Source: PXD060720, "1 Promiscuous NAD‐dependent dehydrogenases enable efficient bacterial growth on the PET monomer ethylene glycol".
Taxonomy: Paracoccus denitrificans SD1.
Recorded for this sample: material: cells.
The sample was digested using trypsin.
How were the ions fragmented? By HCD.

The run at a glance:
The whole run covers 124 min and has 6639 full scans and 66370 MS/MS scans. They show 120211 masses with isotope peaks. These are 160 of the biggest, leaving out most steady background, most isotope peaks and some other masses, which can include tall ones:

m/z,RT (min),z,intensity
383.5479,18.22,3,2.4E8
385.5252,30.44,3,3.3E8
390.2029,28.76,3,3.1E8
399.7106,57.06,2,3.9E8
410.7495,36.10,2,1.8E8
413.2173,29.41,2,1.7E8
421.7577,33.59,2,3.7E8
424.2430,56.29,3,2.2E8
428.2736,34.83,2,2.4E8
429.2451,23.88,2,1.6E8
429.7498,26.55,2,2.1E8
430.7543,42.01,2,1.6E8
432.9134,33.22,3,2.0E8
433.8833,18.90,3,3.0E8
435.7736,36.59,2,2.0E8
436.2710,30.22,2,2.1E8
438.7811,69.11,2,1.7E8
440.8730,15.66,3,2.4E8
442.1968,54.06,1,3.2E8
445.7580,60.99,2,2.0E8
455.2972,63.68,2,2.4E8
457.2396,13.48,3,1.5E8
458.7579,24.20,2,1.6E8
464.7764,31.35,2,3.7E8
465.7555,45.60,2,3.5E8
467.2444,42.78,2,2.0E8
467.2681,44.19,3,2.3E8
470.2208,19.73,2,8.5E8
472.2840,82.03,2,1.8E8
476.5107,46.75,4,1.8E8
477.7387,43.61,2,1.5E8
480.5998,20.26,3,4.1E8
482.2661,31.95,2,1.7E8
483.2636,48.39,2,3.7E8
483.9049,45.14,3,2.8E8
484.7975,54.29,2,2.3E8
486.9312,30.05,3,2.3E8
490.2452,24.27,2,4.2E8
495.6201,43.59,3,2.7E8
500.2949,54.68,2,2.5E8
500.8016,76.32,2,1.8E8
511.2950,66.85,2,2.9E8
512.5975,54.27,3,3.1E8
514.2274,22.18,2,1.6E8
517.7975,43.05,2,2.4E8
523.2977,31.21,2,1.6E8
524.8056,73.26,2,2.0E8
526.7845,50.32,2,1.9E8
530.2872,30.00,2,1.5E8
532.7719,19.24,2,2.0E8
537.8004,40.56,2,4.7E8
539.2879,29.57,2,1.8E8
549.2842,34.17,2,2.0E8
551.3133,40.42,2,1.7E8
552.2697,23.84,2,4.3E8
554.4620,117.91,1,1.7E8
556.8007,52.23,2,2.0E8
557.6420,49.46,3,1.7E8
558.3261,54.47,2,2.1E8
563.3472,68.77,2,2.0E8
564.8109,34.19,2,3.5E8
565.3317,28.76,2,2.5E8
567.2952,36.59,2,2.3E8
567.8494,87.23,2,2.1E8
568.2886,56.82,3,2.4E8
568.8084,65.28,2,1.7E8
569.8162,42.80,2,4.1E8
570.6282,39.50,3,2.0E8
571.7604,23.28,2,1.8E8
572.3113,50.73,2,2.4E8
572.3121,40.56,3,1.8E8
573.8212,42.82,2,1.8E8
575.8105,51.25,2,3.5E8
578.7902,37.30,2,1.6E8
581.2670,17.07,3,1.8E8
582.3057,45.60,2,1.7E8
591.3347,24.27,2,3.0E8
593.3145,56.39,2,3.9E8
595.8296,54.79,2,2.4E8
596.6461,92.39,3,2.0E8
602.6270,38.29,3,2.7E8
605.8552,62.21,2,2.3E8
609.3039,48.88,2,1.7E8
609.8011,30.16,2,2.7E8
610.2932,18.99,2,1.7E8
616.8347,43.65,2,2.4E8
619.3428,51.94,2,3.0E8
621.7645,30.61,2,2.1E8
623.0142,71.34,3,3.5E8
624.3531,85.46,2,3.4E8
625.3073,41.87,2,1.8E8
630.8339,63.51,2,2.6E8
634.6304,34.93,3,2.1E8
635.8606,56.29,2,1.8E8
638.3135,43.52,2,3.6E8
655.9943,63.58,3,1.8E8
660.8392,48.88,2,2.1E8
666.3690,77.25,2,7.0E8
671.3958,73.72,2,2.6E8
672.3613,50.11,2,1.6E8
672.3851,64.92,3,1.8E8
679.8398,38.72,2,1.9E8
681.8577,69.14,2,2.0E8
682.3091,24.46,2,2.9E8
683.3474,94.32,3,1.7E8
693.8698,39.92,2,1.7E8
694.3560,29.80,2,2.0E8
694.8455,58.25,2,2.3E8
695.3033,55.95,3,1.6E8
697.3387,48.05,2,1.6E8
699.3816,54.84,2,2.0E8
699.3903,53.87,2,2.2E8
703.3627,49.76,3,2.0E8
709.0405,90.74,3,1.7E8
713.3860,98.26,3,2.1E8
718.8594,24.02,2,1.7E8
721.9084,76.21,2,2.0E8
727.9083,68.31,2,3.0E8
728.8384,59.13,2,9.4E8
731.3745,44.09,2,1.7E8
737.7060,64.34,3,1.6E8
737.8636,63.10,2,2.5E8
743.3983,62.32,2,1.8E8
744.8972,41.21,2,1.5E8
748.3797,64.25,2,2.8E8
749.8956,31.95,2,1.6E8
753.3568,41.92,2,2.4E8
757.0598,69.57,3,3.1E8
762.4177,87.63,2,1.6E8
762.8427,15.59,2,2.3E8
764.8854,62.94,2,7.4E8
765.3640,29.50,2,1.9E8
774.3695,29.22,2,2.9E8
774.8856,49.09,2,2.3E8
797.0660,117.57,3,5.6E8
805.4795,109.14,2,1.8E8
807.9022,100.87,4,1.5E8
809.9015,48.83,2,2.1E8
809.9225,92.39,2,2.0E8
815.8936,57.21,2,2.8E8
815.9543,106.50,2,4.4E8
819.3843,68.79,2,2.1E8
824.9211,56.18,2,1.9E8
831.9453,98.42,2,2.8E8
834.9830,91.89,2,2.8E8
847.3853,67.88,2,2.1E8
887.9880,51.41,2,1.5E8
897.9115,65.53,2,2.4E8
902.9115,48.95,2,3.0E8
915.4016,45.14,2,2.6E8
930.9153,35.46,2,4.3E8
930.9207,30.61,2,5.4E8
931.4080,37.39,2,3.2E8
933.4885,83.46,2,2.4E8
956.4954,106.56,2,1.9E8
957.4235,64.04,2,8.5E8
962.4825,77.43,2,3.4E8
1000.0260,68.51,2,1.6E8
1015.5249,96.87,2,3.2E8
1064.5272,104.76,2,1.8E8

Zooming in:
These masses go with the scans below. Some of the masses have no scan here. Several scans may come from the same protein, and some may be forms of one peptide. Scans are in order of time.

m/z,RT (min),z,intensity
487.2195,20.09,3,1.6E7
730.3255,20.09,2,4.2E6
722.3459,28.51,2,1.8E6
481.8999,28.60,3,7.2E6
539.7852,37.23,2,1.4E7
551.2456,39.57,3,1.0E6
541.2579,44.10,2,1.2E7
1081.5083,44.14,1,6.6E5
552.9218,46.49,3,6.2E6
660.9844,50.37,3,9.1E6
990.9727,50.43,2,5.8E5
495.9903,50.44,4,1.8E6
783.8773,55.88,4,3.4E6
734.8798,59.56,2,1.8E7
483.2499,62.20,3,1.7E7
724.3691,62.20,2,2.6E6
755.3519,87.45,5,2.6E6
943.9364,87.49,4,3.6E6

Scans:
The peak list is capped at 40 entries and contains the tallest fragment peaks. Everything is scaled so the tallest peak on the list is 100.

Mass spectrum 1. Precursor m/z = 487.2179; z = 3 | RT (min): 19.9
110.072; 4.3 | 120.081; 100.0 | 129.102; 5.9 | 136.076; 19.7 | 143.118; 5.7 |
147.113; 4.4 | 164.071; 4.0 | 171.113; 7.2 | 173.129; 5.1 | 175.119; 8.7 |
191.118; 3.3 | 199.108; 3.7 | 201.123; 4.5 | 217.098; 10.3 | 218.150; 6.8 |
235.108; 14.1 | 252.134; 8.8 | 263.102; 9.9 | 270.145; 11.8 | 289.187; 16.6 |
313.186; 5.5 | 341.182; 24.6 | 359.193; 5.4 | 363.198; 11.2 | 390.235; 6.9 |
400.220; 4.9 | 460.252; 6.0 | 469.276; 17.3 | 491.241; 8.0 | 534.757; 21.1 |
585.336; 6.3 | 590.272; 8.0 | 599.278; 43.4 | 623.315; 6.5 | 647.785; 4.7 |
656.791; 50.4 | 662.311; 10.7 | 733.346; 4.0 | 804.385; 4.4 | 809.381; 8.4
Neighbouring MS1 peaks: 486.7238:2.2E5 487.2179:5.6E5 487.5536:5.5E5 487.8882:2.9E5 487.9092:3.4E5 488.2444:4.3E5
Candidates, best first: {"FDESYRPSDSTR": 0.99}
Source protein: DUF1852 domain-containing protein (Pden_1354, A1B1R2)
Ions assigned: 120.081: imm F | 656.791: y11++ | 599.278: y10++ | 534.757: y9++ | 136.076: imm Y | 235.108: a2 | 363.198: y3 | 662.311: y6 | 263.102: b2 | 175.119: y1 | 590.272: y10-H2O++ | 491.241: y8++ | 647.785: y11-H2O++

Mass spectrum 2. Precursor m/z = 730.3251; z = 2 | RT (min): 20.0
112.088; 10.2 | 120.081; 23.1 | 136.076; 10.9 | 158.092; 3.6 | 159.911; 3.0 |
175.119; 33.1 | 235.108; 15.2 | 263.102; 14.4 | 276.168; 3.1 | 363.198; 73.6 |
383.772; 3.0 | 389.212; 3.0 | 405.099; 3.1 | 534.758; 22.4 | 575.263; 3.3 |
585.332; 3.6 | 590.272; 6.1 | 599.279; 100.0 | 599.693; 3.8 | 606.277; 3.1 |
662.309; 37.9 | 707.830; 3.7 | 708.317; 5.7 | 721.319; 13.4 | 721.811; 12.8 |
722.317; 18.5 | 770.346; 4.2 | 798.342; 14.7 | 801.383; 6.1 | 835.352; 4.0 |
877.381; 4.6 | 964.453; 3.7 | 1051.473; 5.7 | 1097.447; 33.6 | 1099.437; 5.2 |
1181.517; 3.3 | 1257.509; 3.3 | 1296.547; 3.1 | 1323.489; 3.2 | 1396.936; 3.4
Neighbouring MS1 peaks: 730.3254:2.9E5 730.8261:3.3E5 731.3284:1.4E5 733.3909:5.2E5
The same neutral mass as scan 1, in a different charge state and at about the same time. Shared peaks include scan 1's b2, y1, y3, y6, y9++ and y10++.
Candidates, best first: {"FDESYRPSDSTR": 0.99}
Source protein: DUF1852 domain-containing protein (Pden_1354, A1B1R2)
Ions assigned: 599.279: y10++ | 363.198: y3 | 662.309: y6 | 1097.447: b9 | 175.119: y1 | 120.081: imm F | 534.758: y9++ | 722.317: precursor-NH3++ M+1 | 235.108: a2 | 798.342: b6 | 263.102: b2 | 721.319: precursor-H2O++ | 721.811: precursor-NH3++ | 136.076: imm Y | 112.088: imm R-NH3 | 801.383: y7-NH3 | 590.272: y10-H2O++ | 1051.473: y9-NH3 | 877.381: b7-H2O | 770.346: a6 | 964.453: y8-NH3 | 158.092: y1-NH3 | 276.168: y2

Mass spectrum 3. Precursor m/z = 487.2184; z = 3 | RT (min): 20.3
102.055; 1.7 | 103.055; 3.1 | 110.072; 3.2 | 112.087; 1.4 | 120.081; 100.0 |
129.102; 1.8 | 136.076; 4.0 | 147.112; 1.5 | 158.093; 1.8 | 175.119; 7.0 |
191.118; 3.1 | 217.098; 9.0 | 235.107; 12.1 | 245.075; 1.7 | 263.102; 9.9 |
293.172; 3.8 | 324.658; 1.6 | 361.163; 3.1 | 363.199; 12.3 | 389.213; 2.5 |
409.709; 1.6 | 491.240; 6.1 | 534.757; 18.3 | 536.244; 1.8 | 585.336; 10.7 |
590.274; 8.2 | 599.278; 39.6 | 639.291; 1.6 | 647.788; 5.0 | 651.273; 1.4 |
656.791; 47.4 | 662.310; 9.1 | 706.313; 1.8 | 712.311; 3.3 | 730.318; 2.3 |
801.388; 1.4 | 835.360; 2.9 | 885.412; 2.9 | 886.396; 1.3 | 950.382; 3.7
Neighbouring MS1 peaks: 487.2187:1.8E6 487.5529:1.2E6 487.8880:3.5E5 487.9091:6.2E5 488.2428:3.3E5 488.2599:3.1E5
Same precursor as scan 1 and at about the same time. The peaks in common include that scan's b2, y1, y3, y6, y8++, y9++, y10++ and y11++.
Candidates, best first: {"FDESYRPSDSTR": 0.99}
Source protein: DUF1852 domain-containing protein (Pden_1354, A1B1R2)
Ions assigned: 120.081: imm F | 656.791: y11++ | 599.278: y10++ | 534.757: y9++ | 363.199: y3 | 235.107: a2 | 263.102: b2 | 662.310: y6 | 590.274: y10-H2O++ | 175.119: y1 | 491.240: y8++ | 647.788: y11-H2O++ | 136.076: imm Y | 536.244: internal ESYR | 158.093: y1-NH3 | 245.075: internal DE | 102.055: imm E | 409.709: y7++ | 801.388: y7-NH3 | 112.087: imm R-NH3

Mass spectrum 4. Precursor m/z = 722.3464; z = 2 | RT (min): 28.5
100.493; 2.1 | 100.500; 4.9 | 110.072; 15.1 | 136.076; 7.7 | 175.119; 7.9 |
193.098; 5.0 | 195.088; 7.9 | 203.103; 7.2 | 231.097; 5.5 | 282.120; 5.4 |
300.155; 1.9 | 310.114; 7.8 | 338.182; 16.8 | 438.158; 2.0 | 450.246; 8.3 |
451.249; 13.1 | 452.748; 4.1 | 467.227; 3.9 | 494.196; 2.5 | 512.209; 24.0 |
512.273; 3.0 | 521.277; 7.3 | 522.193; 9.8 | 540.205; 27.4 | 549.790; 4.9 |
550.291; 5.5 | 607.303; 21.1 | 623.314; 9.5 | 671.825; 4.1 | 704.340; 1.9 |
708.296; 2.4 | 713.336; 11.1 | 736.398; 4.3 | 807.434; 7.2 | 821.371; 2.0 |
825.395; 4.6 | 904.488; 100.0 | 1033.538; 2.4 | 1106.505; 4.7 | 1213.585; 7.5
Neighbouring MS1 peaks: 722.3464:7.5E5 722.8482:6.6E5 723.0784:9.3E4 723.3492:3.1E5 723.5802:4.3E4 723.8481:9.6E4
Candidates, best first: {"TEN(deam)GHPALGVEYR": 0.99}
Source protein: DUF1852 domain-containing protein (Pden_1354, A1B1R2)
Ions assigned: 904.488: y8 | 540.205: b5 | 512.209: a5 | 607.303: y11++ | 338.182: y2 | 110.072: imm H | 713.336: precursor-H2O++ | 522.193: b5-H2O | 623.314: y5 | 195.088: internal GH | 175.119: y1 | 310.114: internal N(deam)GH | 136.076: imm Y | 1213.585: y11 | 521.277: y9++ | 203.103: a2 | 807.434: y7 | 550.291: y10++ M+1 | 231.097: b2 | 549.790: y10++ | 1106.505: b11 | 736.398: y6 | 671.825: y12++ | 452.748: y8++ | 467.227: y3 | 512.273: y9-H2O++ | 708.296: b7 | 821.371: b8

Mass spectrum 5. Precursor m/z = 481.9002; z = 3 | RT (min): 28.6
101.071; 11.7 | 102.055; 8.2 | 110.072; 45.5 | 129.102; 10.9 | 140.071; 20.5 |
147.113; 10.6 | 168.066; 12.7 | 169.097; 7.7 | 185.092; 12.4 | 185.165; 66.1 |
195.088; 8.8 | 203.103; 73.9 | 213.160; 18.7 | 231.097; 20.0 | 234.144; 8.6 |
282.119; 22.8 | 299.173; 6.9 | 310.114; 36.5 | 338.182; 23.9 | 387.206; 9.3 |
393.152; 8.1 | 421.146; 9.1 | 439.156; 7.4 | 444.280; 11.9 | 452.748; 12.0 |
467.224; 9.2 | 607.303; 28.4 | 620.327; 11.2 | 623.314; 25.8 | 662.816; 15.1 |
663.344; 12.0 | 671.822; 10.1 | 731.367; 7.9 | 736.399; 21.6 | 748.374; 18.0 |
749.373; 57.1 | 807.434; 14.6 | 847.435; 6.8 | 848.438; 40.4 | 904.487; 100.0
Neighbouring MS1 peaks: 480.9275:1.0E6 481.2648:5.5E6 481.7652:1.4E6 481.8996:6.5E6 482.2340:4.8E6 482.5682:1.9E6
Same neutral mass as scan 4, in a different charge state and at about the same time. The peaks in common include scan 4's y3, y5, y6, y7, y8, y8++, y11++ and y12++.
Candidates, best first: {"TEN(deam)GHPALGVEYR": 0.95}
Source protein: DUF1852 domain-containing protein (Pden_1354, A1B1R2)
Ions assigned: 904.487: y8 | 203.103: a2 | 110.072: imm H | 310.114: internal N(deam)GH | 607.303: y11++ | 623.314: y5 | 338.182: y2 | 736.399: y6 | 231.097: b2 | 662.816: y12-H2O++ | 807.434: y7 | 452.748: y8++ | 671.822: y12++ | 467.224: y3 | 195.088: internal GH | 102.055: imm E | 169.097: internal PA | 439.156: internal EN(deam)GH

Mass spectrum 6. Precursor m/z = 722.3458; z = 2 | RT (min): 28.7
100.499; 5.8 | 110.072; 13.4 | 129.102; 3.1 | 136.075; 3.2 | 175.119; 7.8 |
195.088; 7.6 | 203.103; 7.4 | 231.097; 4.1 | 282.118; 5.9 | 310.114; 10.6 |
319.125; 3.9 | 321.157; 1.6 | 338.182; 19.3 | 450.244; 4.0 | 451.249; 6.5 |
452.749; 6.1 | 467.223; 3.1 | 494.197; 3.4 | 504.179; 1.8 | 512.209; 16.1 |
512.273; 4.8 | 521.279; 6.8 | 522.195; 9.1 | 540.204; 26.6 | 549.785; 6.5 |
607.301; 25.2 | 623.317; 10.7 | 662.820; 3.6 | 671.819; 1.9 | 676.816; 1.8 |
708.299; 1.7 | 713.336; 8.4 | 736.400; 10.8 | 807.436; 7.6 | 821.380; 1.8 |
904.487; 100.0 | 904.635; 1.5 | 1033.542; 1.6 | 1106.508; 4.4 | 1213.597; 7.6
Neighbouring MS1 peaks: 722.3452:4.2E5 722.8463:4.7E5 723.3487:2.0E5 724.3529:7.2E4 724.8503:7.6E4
Same precursor as scan 4 and at about the same time. Recurring here: scan 4's y7, y8, y8++, y9++, y10++, y11, y11++ and y12++.
Candidates, best first: {"TEN(deam)GHPALGVEYR": 0.99}
Source protein: DUF1852 domain-containing protein (Pden_1354, A1B1R2)
Ions assigned: 904.487: y8 | 540.204: b5 | 607.301: y11++ | 338.182: y2 | 512.209: a5 | 110.072: imm H | 736.400: y6 | 623.317: y5 | 310.114: internal N(deam)GH | 522.195: b5-H2O | 713.336: precursor-H2O++ | 175.119: y1 | 195.088: internal GH | 1213.597: y11 | 807.436: y7 | 203.103: a2 | 521.279: y9++ | 549.785: y10++ | 452.749: y8++ | 512.273: y9-H2O++ | 1106.508: b11 | 231.097: b2 | 662.820: y12-H2O++ | 136.075: imm Y | 467.223: y3 | 671.819: y12++ | 821.380: b8 | 708.299: b7 | 321.157: y2-NH3

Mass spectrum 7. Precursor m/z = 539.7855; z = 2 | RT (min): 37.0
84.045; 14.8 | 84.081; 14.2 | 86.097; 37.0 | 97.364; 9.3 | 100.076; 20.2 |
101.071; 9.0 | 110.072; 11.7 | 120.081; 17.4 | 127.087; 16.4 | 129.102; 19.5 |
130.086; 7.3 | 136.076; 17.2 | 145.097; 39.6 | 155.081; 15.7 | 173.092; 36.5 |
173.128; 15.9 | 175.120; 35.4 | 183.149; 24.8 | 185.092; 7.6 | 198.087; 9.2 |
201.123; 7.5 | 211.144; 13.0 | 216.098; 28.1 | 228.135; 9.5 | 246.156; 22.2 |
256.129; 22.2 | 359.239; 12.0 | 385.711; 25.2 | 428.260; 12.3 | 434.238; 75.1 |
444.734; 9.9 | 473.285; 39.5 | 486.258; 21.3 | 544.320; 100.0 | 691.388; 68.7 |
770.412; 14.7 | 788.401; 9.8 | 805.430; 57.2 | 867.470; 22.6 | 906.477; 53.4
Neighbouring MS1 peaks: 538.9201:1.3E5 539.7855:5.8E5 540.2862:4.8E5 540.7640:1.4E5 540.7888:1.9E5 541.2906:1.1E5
Candidates, best first: {"ATTNFANLAR": 0.99}
Source protein: DUF1852 domain-containing protein (Pden_1354, A1B1R2)
Ions assigned: 544.320: y5 | 691.388: y6 | 805.430: y7 | 906.477: y8 | 145.097: a2 | 473.285: y4 | 86.097: imm L/I | 173.092: b2 | 175.120: y1 | 216.098: internal TN | 256.129: b3-H2O | 246.156: y2 | 120.081: imm F | 155.081: b2-H2O | 359.239: y3 | 444.734: y8-H2O++ | 788.401: y7-NH3 | 228.135: internal NL | 198.087: internal TN-H2O

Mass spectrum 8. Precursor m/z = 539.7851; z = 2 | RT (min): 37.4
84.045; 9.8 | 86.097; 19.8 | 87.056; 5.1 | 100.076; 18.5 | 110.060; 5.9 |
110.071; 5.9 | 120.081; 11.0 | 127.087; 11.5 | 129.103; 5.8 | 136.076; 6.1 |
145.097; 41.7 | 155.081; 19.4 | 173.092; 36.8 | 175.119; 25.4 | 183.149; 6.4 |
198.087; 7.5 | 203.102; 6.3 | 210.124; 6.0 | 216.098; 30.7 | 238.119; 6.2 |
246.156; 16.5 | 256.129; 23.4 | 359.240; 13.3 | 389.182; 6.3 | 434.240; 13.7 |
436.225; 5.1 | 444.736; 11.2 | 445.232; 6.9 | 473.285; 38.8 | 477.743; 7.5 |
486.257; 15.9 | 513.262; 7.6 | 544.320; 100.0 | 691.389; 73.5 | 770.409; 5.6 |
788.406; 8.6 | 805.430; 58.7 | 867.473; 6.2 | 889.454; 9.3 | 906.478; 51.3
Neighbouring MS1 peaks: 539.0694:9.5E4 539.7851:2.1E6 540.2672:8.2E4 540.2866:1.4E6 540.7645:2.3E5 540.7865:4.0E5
The same precursor as scan 7 and at about the same time. Shared peaks include that scan's y1, y2, y3, y4, y5, y6, y7 and y8.
Candidates, best first: {"ATTNFANLAR": 0.99}
Source protein: DUF1852 domain-containing protein (Pden_1354, A1B1R2)
Ions assigned: 544.320: y5 | 691.389: y6 | 805.430: y7 | 906.478: y8 | 145.097: a2 | 473.285: y4 | 173.092: b2 | 216.098: internal TN | 175.119: y1 | 256.129: b3-H2O | 86.097: imm L/I | 155.081: b2-H2O | 246.156: y2 | 359.240: y3 | 444.736: y8-H2O++ | 120.081: imm F | 889.454: y8-NH3 | 788.406: y7-NH3 | 198.087: internal TN-H2O | 445.232: y8-NH3++ | 203.102: internal TT | 87.056: imm N

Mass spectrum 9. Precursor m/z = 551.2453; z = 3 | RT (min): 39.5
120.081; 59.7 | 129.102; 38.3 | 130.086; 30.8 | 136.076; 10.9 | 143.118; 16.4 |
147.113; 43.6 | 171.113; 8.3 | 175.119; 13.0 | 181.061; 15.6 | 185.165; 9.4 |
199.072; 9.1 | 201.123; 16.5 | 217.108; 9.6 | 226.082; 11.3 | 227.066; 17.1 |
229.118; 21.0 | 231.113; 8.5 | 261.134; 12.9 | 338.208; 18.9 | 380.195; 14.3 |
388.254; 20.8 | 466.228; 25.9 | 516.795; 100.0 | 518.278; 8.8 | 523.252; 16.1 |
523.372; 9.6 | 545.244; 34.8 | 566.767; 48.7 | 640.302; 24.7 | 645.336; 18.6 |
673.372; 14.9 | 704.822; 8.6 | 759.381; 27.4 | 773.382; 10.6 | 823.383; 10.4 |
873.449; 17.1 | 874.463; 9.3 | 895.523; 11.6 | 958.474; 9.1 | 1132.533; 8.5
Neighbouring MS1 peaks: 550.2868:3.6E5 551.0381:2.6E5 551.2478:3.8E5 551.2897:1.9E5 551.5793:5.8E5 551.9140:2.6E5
Candidates, best first: {"QDEFSSTDRYFEK": 0.99}
Source protein: DUF1852 domain-containing protein (Pden_1354, A1B1R2)
Ions assigned: 120.081: imm F | 566.767: y9++ | 147.113: y1 | 129.102: y1-H2O | 545.244: precursor-H2O+++ | 130.086: y1-NH3 | 640.302: y10++ | 227.066: b2-NH3 | 523.252: y8++ | 226.082: b2-H2O | 136.076: imm Y | 958.474: y7 | 704.822: y11++ | 1132.533: y9

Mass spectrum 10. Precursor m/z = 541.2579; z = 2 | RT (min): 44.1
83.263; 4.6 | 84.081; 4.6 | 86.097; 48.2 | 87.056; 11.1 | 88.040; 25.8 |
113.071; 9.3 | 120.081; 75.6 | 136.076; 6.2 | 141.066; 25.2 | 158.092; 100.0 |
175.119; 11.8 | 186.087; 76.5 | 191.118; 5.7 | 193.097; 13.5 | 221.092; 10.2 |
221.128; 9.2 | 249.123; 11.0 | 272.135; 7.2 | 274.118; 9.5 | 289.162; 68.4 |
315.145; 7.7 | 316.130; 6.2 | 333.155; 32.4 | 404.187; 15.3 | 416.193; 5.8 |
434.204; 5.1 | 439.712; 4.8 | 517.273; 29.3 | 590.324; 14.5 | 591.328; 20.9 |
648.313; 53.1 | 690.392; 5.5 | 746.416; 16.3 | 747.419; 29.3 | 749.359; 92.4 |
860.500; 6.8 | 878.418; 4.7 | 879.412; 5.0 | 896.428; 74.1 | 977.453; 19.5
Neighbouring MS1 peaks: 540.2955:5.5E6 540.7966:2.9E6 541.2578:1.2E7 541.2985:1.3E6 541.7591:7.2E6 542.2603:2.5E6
Candidates, best first: {"NAFTMIDNR": 0.99}
Source protein: DUF1852 domain-containing protein (Pden_1354, A1B1R2)
Ions assigned: 158.092: a2 | 749.359: y6 | 186.087: b2 | 120.081: imm F | 896.428: y7 | 289.162: y2 | 648.313: y5 | 86.097: imm L/I | 333.155: b3 | 517.273: y4 | 88.040: imm D | 404.187: y3 | 175.119: y1 | 87.056: a1 | 249.123: internal FT | 221.128: internal FT-CO | 315.145: b3-H2O | 272.135: y2-NH3 | 316.130: b3-NH3 | 416.193: b4-H2O | 434.204: b4 | 439.712: y7-H2O++ | 878.418: y7-H2O

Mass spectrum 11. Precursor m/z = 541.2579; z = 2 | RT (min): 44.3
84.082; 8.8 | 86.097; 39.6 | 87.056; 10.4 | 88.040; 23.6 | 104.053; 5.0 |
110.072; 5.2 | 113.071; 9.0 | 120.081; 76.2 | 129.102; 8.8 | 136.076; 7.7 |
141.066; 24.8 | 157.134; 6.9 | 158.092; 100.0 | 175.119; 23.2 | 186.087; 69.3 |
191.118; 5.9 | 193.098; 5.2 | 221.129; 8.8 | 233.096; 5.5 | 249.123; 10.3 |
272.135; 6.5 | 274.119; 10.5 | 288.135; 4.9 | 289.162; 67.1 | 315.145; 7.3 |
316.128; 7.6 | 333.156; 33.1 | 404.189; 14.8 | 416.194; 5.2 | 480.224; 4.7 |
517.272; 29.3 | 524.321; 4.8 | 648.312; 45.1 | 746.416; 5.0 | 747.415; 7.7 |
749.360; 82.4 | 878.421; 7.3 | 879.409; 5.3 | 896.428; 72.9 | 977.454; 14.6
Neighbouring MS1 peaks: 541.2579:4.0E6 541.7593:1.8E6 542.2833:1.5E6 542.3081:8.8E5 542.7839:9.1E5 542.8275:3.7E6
Same precursor as scan 10 and at about the same time. The peaks in common include that scan's b3, y1, y2, y3, y4, y5, y6 and y7.
Candidates, best first: {"NAFTMIDNR": 0.99}
Source protein: DUF1852 domain-containing protein (Pden_1354, A1B1R2)
Ions assigned: 158.092: a2 | 749.360: y6 | 120.081: imm F | 896.428: y7 | 186.087: b2 | 289.162: y2 | 648.312: y5 | 86.097: imm L/I | 333.156: b3 | 517.272: y4 | 88.040: imm D | 175.119: y1 | 404.189: y3 | 87.056: a1 | 249.123: internal FT | 221.129: internal FT-CO | 316.128: b3-NH3 | 315.145: b3-H2O | 878.421: y7-H2O | 272.135: y2-NH3 | 233.096: internal TM | 879.409: y7-NH3 | 416.194: b4-H2O | 104.053: imm M

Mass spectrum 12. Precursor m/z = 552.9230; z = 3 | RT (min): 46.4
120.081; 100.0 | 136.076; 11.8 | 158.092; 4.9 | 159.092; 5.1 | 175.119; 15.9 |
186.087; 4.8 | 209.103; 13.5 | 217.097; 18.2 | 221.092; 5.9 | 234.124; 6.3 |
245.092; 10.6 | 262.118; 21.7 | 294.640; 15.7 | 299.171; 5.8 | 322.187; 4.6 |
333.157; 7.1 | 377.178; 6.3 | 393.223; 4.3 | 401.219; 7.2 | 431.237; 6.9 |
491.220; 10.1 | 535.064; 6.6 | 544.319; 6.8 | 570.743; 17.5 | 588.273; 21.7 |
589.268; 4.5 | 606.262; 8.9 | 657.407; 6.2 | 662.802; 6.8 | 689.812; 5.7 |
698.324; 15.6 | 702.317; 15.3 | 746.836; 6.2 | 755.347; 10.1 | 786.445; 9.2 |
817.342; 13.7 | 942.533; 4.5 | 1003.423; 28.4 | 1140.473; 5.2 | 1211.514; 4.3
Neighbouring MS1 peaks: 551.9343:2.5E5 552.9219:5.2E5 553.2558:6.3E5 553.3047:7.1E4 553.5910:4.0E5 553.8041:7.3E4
Candidates, best first: {"FNALAHWDNPNSDR": 0.99}
Source protein: DUF1852 domain-containing protein (Pden_1354, A1B1R2)
Ions assigned: 120.081: imm F | 1003.423: y8 | 262.118: b2 | 588.273: y5 | 570.743: y9++ | 175.119: y1 | 294.640: y5++ | 698.324: y12++ | 702.317: y6 | 817.342: y7 | 209.103: internal AH | 245.092: b2-NH3 | 755.347: y13++ | 491.220: y4 | 606.262: y10++ | 333.157: b3 | 662.802: y11++ | 234.124: a2 | 377.178: y3 | 746.836: y13-NH3++ | 299.171: internal NAL | 689.812: y12-NH3++ | 1140.473: y9 | 159.092: imm W | 158.092: y1-NH3 | 186.087: internal NA | 322.187: internal LAH | 393.223: internal ALAH | 1211.514: y10
Likely co-fragmented peptide: YGVELIGAQR, charge 2, m/z 553.30; its peaks: 221.092: b2 | 431.237: y4 | 544.319: y5 | 657.407: y6 | 786.445: y7 | 942.533: y9

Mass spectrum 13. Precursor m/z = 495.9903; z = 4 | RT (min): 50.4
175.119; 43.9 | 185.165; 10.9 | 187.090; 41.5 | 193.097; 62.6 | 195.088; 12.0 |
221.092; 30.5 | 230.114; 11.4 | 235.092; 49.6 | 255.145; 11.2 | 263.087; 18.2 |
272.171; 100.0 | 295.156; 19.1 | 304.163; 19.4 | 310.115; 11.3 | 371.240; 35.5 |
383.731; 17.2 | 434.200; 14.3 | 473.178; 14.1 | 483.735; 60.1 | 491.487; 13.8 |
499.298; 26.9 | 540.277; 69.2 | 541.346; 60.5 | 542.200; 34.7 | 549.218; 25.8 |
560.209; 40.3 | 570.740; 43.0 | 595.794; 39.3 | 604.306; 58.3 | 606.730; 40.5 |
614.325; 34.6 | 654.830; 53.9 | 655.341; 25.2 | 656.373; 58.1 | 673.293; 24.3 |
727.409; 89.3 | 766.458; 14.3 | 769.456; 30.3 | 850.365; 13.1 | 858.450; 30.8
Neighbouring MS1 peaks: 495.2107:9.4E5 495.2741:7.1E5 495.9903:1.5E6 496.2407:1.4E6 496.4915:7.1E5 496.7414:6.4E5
Candidates, best first: {"HGDYSLTQIVYDREER": 0.99}
Source protein: DUF1852 domain-containing protein (Pden_1354, A1B1R2)
Ions assigned: 540.277: y8++ | 483.735: y7++ | 604.306: y9++ | 654.830: y10++ | 175.119: y1 | 560.209: b5 | 595.794: y9-NH3++ | 542.200: b5-H2O | 673.293: b6 | 304.163: y2 | 295.156: y4++ | 434.200: y6++ | 473.178: b4 | 491.487: precursor-H2O++++ | 850.365: y6-NH3 | 195.088: b2 | 310.115: b3

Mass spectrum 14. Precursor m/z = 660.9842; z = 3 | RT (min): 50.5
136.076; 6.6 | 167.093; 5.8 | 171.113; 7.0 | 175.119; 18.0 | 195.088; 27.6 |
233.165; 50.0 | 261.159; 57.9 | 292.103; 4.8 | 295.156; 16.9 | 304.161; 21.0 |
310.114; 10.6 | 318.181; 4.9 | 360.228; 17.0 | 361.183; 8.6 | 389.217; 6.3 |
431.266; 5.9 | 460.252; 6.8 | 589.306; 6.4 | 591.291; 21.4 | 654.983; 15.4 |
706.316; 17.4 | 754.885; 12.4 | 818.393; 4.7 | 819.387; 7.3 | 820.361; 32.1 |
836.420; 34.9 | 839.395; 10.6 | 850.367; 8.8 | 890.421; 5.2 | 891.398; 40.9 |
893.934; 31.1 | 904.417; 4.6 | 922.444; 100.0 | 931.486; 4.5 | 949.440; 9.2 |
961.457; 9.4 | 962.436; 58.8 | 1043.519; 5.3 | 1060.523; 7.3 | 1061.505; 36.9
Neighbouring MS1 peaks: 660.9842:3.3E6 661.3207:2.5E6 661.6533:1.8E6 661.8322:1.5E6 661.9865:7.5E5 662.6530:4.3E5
Same neutral mass as scan 13, at another charge and at about the same time. The peaks in common include scan 13's b2, b3, y1, y2 and y4++.
Candidates, best first: {"HGDYSLTQIVYDREER": 0.90}
Source protein: DUF1852 domain-containing protein (Pden_1354, A1B1R2)
Ions assigned: 922.444: y15++ | 836.420: y13++ | 893.934: y14++ | 195.088: b2 | 304.161: y2 | 175.119: y1 | 295.156: y4++ | 654.983: precursor-H2O+++ | 754.885: y12++ | 310.114: b3 | 839.395: b14++ | 949.440: y7-NH3 | 850.367: y6-NH3 | 136.076: imm Y | 589.306: y4 | 167.093: a2 | 292.103: b3-H2O
Likely co-fragmented peptide: LFVAANNMVGER, charge 2, m/z 660.84; its peaks: 261.159: b2 | 360.228: b3 | 361.183: y3 | 431.266: b4 | 460.252: y4 | 591.291: y5 | 961.457: y9 | 1060.523: y10

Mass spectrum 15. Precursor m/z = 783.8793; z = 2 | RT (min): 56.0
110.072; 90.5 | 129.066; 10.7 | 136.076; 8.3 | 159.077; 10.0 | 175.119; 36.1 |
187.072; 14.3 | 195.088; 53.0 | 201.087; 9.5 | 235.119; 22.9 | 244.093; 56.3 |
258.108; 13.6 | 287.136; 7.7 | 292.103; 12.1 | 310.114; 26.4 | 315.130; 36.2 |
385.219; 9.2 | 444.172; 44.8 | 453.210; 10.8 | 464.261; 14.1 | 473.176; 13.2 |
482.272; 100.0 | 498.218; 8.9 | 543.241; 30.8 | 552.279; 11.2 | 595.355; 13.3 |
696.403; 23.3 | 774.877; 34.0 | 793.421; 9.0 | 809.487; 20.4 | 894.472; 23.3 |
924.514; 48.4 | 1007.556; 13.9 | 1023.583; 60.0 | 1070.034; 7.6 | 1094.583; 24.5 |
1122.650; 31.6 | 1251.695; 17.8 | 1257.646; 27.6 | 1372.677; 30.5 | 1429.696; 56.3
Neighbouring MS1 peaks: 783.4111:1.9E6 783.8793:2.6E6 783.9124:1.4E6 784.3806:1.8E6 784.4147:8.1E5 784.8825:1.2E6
Relative to scan 14, this peptide measures about 414.19 Da lighter. Recurring here: that scan's b2, b3 and y1.
Candidates, best first: {"HGDYSLTQIVYDR": 0.99}
Source protein: DUF1852 domain-containing protein (Pden_1354, A1B1R2)
Ions assigned: 110.072: imm H | 1429.696: y12 | 195.088: b2 | 175.119: y1 | 774.877: precursor-H2O++ | 1372.677: y11 | 1257.646: y10 | 310.114: b3 | 1094.583: y9 | 894.472: y7 | 1007.556: y8 | 473.176: b4 | 292.103: b3-H2O | 552.279: y4 | 453.210: y3 | 793.421: y6 | 136.076: imm Y
Likely co-fragmented peptide: DAGAEVVDITLPHTK, charge 2, m/z 783.41; its peaks: 187.072: b2 | 244.093: b3 | 315.130: b4 | 385.219: y3 | 444.172: b5 | 482.272: y4 | 543.241: b6 | 595.355: y5 | 696.403: y6 | 809.487: y7 | 924.514: y8 | 1023.583: y9 | 1122.650: y10 | 1251.695: y11

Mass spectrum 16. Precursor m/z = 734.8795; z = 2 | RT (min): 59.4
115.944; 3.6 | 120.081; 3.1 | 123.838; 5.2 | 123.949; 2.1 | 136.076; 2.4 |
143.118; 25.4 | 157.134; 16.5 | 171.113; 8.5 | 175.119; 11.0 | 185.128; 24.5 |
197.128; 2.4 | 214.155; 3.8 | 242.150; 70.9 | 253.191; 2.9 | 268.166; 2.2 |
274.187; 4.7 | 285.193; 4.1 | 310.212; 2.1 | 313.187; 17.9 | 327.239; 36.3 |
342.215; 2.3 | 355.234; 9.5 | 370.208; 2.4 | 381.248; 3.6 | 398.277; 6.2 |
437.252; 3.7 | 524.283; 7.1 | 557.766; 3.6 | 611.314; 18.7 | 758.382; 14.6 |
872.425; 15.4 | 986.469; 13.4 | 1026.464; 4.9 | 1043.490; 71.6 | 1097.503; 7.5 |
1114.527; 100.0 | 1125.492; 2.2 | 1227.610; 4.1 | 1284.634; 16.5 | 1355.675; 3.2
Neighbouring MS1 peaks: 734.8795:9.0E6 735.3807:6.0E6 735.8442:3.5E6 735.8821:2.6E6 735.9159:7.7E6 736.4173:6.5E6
Candidates, best first: {"LAGIAGNNFSSYVR": 0.99}
Source protein: DUF1852 domain-containing protein (Pden_1354, A1B1R2)
Ions assigned: 1114.527: y10 | 1043.490: y9 | 242.150: b3 | 327.239: a4 | 143.118: internal GI-CO | 185.128: b2 | 611.314: y5 | 313.187: internal AGIA | 1284.634: y12 | 157.134: a2 | 872.425: y7 | 758.382: y6 | 986.469: y8 | 175.119: y1 | 355.234: b4 | 171.113: internal GI | 1097.503: y10-NH3 | 524.283: y4 | 1026.464: y9-NH3 | 274.187: y2 | 1227.610: y11 | 214.155: a3 | 437.252: y3 | 557.766: y10++ | 1355.675: y13 | 120.081: imm F | 136.076: imm Y

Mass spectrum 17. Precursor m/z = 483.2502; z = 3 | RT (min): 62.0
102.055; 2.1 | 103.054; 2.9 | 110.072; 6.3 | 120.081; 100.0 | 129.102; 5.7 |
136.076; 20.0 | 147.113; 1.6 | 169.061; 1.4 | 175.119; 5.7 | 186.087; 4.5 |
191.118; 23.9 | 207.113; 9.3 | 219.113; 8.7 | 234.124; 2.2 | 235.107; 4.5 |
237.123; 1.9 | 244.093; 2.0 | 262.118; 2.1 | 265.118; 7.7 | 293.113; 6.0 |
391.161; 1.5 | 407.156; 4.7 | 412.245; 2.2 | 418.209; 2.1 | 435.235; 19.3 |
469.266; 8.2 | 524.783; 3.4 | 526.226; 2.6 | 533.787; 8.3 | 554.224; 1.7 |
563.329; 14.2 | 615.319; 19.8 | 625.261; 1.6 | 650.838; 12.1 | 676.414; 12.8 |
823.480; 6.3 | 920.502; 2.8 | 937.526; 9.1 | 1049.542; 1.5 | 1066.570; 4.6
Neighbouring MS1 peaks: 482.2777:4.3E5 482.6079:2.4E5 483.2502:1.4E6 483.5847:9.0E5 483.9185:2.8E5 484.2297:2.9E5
Candidates, best first: {"FAYENFIKPYR": 0.99}
Source protein: DUF1852 domain-containing protein (Pden_1354, A1B1R2)
Ions assigned: 120.081: imm F | 191.118: a2 | 136.076: imm Y | 615.319: y9++ | 435.235: y3 | 563.329: y4 | 676.414: y5 | 650.838: y10++ | 207.113: internal AY-CO | 937.526: y7 | 219.113: b2 | 533.787: y8++ | 469.266: y7++ | 265.118: internal YE-CO | 823.480: y6 | 293.113: internal YE | 175.119: y1 | 407.156: internal YEN | 1066.570: y8 | 235.107: internal AY | 524.783: y8-H2O++ | 920.502: y7-NH3 | 234.124: internal NF-CO | 412.245: y6++ | 418.209: y3-NH3 | 102.055: imm E | 262.118: internal NF | 244.093: internal EN | 554.224: internal YENF | 625.261: b5 | 1049.542: y8-NH3 | 391.161: internal ENF

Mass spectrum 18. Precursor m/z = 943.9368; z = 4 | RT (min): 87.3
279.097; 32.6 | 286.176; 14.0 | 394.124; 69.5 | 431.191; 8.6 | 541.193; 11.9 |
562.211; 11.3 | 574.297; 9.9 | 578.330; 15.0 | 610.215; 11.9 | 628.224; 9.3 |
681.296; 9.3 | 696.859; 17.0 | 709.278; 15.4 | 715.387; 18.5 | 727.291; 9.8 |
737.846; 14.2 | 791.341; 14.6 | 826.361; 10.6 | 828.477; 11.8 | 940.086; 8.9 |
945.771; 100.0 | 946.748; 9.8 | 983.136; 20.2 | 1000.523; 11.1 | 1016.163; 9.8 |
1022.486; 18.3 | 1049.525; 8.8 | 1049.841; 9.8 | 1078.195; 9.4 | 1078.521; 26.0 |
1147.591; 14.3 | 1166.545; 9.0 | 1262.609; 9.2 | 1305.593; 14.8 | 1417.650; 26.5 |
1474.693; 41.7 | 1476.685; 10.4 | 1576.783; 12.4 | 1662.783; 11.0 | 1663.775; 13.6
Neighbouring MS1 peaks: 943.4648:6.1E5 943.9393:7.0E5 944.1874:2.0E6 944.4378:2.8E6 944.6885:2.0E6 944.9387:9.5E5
Candidates, best first: {"DYDFSVVLPQHNEGQPHFSTPDDFGDLHGNLFK": 0.99}
Source protein: DUF1852 domain-containing protein (Pden_1354, A1B1R2)
Ions assigned: 394.124: b3 | 1474.693: y13 | 279.097: b2 | 1417.650: y25++ | 1078.521: y29+++ M+1 | 983.136: y26+++ | 715.387: y6 | 1022.486: y18++ | 709.278: b6-H2O | 578.330: y5 | 1147.591: y10 | 737.846: y13++ | 286.176: internal SVV | 1663.775: y15 M+1 | 610.215: b5-H2O | 541.193: b4 | 828.477: y7 | 1000.523: y9 | 1662.783: y15 | 826.361: b7 | 574.297: y10++ | 1016.163: y27+++ | 727.291: b6 | 1078.195: y29+++ | 628.224: b5 | 1262.609: y11

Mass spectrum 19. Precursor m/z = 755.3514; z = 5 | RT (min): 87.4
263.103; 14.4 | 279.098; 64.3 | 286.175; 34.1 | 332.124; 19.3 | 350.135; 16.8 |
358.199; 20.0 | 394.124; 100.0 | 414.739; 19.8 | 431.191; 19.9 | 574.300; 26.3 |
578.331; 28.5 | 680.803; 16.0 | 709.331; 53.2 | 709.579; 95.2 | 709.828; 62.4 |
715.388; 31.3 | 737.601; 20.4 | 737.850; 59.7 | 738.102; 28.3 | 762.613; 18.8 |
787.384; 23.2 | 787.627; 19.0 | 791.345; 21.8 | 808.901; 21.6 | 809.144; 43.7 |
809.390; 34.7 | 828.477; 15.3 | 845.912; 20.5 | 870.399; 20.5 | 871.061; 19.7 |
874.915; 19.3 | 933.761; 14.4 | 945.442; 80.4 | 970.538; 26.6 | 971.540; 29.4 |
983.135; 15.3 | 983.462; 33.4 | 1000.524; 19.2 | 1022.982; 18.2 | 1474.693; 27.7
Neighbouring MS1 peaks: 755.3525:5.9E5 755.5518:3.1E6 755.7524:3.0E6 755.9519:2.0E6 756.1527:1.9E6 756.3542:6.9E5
The same neutral mass as scan 18, at another charge and at about the same time. Recurring here: that scan's y5, y6, y7, y9, y10++, y13, y13++ and y26+++.
Candidates, best first: {"DYDFSVVLPQHNEGQPHFSTPDDFGDLHGNLFK": 0.90}
Source protein: DUF1852 domain-containing protein (Pden_1354, A1B1R2)
Ions assigned: 394.124: b3 | 945.442: y25+++ | 279.098: b2 | 737.850: y13++ | 286.175: internal SVV | 983.462: y26+++ M+1 | 715.388: y6 | 578.331: y5 | 1474.693: y13 | 574.300: y10++ | 870.399: y23+++ | 358.199: y6++ | 414.739: y7++ | 332.124: internal DFS-H2O | 1000.524: y9 | 350.135: internal DFS | 680.803: y12-NH3++ | 828.477: y7 | 983.135: y26+++ | 263.103: internal DF

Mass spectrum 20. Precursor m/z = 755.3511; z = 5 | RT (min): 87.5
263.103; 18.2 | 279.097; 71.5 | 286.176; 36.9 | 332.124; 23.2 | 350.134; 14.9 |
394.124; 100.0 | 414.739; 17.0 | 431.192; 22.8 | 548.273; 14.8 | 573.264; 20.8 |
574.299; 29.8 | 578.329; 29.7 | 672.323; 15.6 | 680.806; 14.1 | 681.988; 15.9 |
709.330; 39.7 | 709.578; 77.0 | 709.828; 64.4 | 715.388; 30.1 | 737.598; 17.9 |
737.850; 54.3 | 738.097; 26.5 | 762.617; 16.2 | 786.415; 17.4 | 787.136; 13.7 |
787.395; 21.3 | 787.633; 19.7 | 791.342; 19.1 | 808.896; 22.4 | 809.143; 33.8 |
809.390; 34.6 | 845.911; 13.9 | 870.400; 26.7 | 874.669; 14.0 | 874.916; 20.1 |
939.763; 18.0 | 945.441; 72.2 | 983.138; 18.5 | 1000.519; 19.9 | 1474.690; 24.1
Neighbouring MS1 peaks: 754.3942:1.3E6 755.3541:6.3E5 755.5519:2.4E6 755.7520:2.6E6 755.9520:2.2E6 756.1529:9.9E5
Same neutral mass as scan 18, in a different charge state and at about the same time. Shared peaks include that scan's b3, y5, y6, y9, y10++, y13, y13++ and y26+++.
Candidates, best first: {"DYDFSVVLPQHNEGQPHFSTPDDFGDLHGNLFK": 0.90}
Source protein: DUF1852 domain-containing protein (Pden_1354, A1B1R2)
Ions assigned: 394.124: b3 | 945.441: y25+++ | 279.097: b2 | 737.850: y13++ | 286.176: internal SVV | 715.388: y6 | 574.299: y10++ | 578.329: y5 | 870.400: y23+++ | 1474.690: y13 | 332.124: internal DFS-H2O | 1000.519: y9 | 983.138: y26+++ | 263.103: internal DF | 414.739: y7++ | 681.988: y18+++ | 350.134: internal DFS | 680.806: y12-NH3++

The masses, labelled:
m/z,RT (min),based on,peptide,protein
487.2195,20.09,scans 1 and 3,FDESYRPSDSTR,DUF1852 domain-containing protein (A1B1R2)
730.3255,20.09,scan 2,FDESYRPSDSTR,DUF1852 domain-containing protein (A1B1R2)
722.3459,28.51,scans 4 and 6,TEN(deam)GHPALGVEYR,DUF1852 domain-containing protein (A1B1R2)
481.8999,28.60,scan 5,TEN(deam)GHPALGVEYR,DUF1852 domain-containing protein (A1B1R2)
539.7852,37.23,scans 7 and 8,ATTNFANLAR,DUF1852 domain-containing protein (A1B1R2)
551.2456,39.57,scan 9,QDEFSSTDRYFEK,DUF1852 domain-containing protein (A1B1R2)
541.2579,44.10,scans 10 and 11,NAFTMIDNR,DUF1852 domain-containing protein (A1B1R2)
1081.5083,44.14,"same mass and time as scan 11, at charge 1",NAFTMIDNR,DUF1852 domain-containing protein (A1B1R2)
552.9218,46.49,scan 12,FNALAHWDNPNSDR,DUF1852 domain-containing protein (A1B1R2)
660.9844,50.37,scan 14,HGDYSLTQIVYDREER,DUF1852 domain-containing protein (A1B1R2)
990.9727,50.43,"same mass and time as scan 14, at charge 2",HGDYSLTQIVYDREER,DUF1852 domain-containing protein (A1B1R2)
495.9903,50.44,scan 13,HGDYSLTQIVYDREER,DUF1852 domain-containing protein (A1B1R2)
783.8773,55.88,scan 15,HGDYSLTQIVYDR,DUF1852 domain-containing protein (A1B1R2)
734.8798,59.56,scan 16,LAGIAGNNFSSYVR,DUF1852 domain-containing protein (A1B1R2)
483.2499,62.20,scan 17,FAYENFIKPYR,DUF1852 domain-containing protein (A1B1R2)
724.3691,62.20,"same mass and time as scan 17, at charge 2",FAYENFIKPYR,DUF1852 domain-containing protein (A1B1R2)
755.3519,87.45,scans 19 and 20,DYDFSVVLPQHNEGQPHFSTPDDFGDLHGNLFK,DUF1852 domain-containing protein (A1B1R2)
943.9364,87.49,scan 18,DYDFSVVLPQHNEGQPHFSTPDDFGDLHGNLFK,DUF1852 domain-containing protein (A1B1R2)

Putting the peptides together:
- Scans 1, 2, 3, 4, 5, 6, 7, 8, 9, 10, 11, 12, 13, 14, 15, 16, 17, 18, 19 and 20: 11 peptides of DUF1852 domain-containing protein (Pden_1354, A1B1R2). These scans cover residues 14-35, 45-67, 109-155, 186-211, 280-295 and 305-315 of its 327 residues.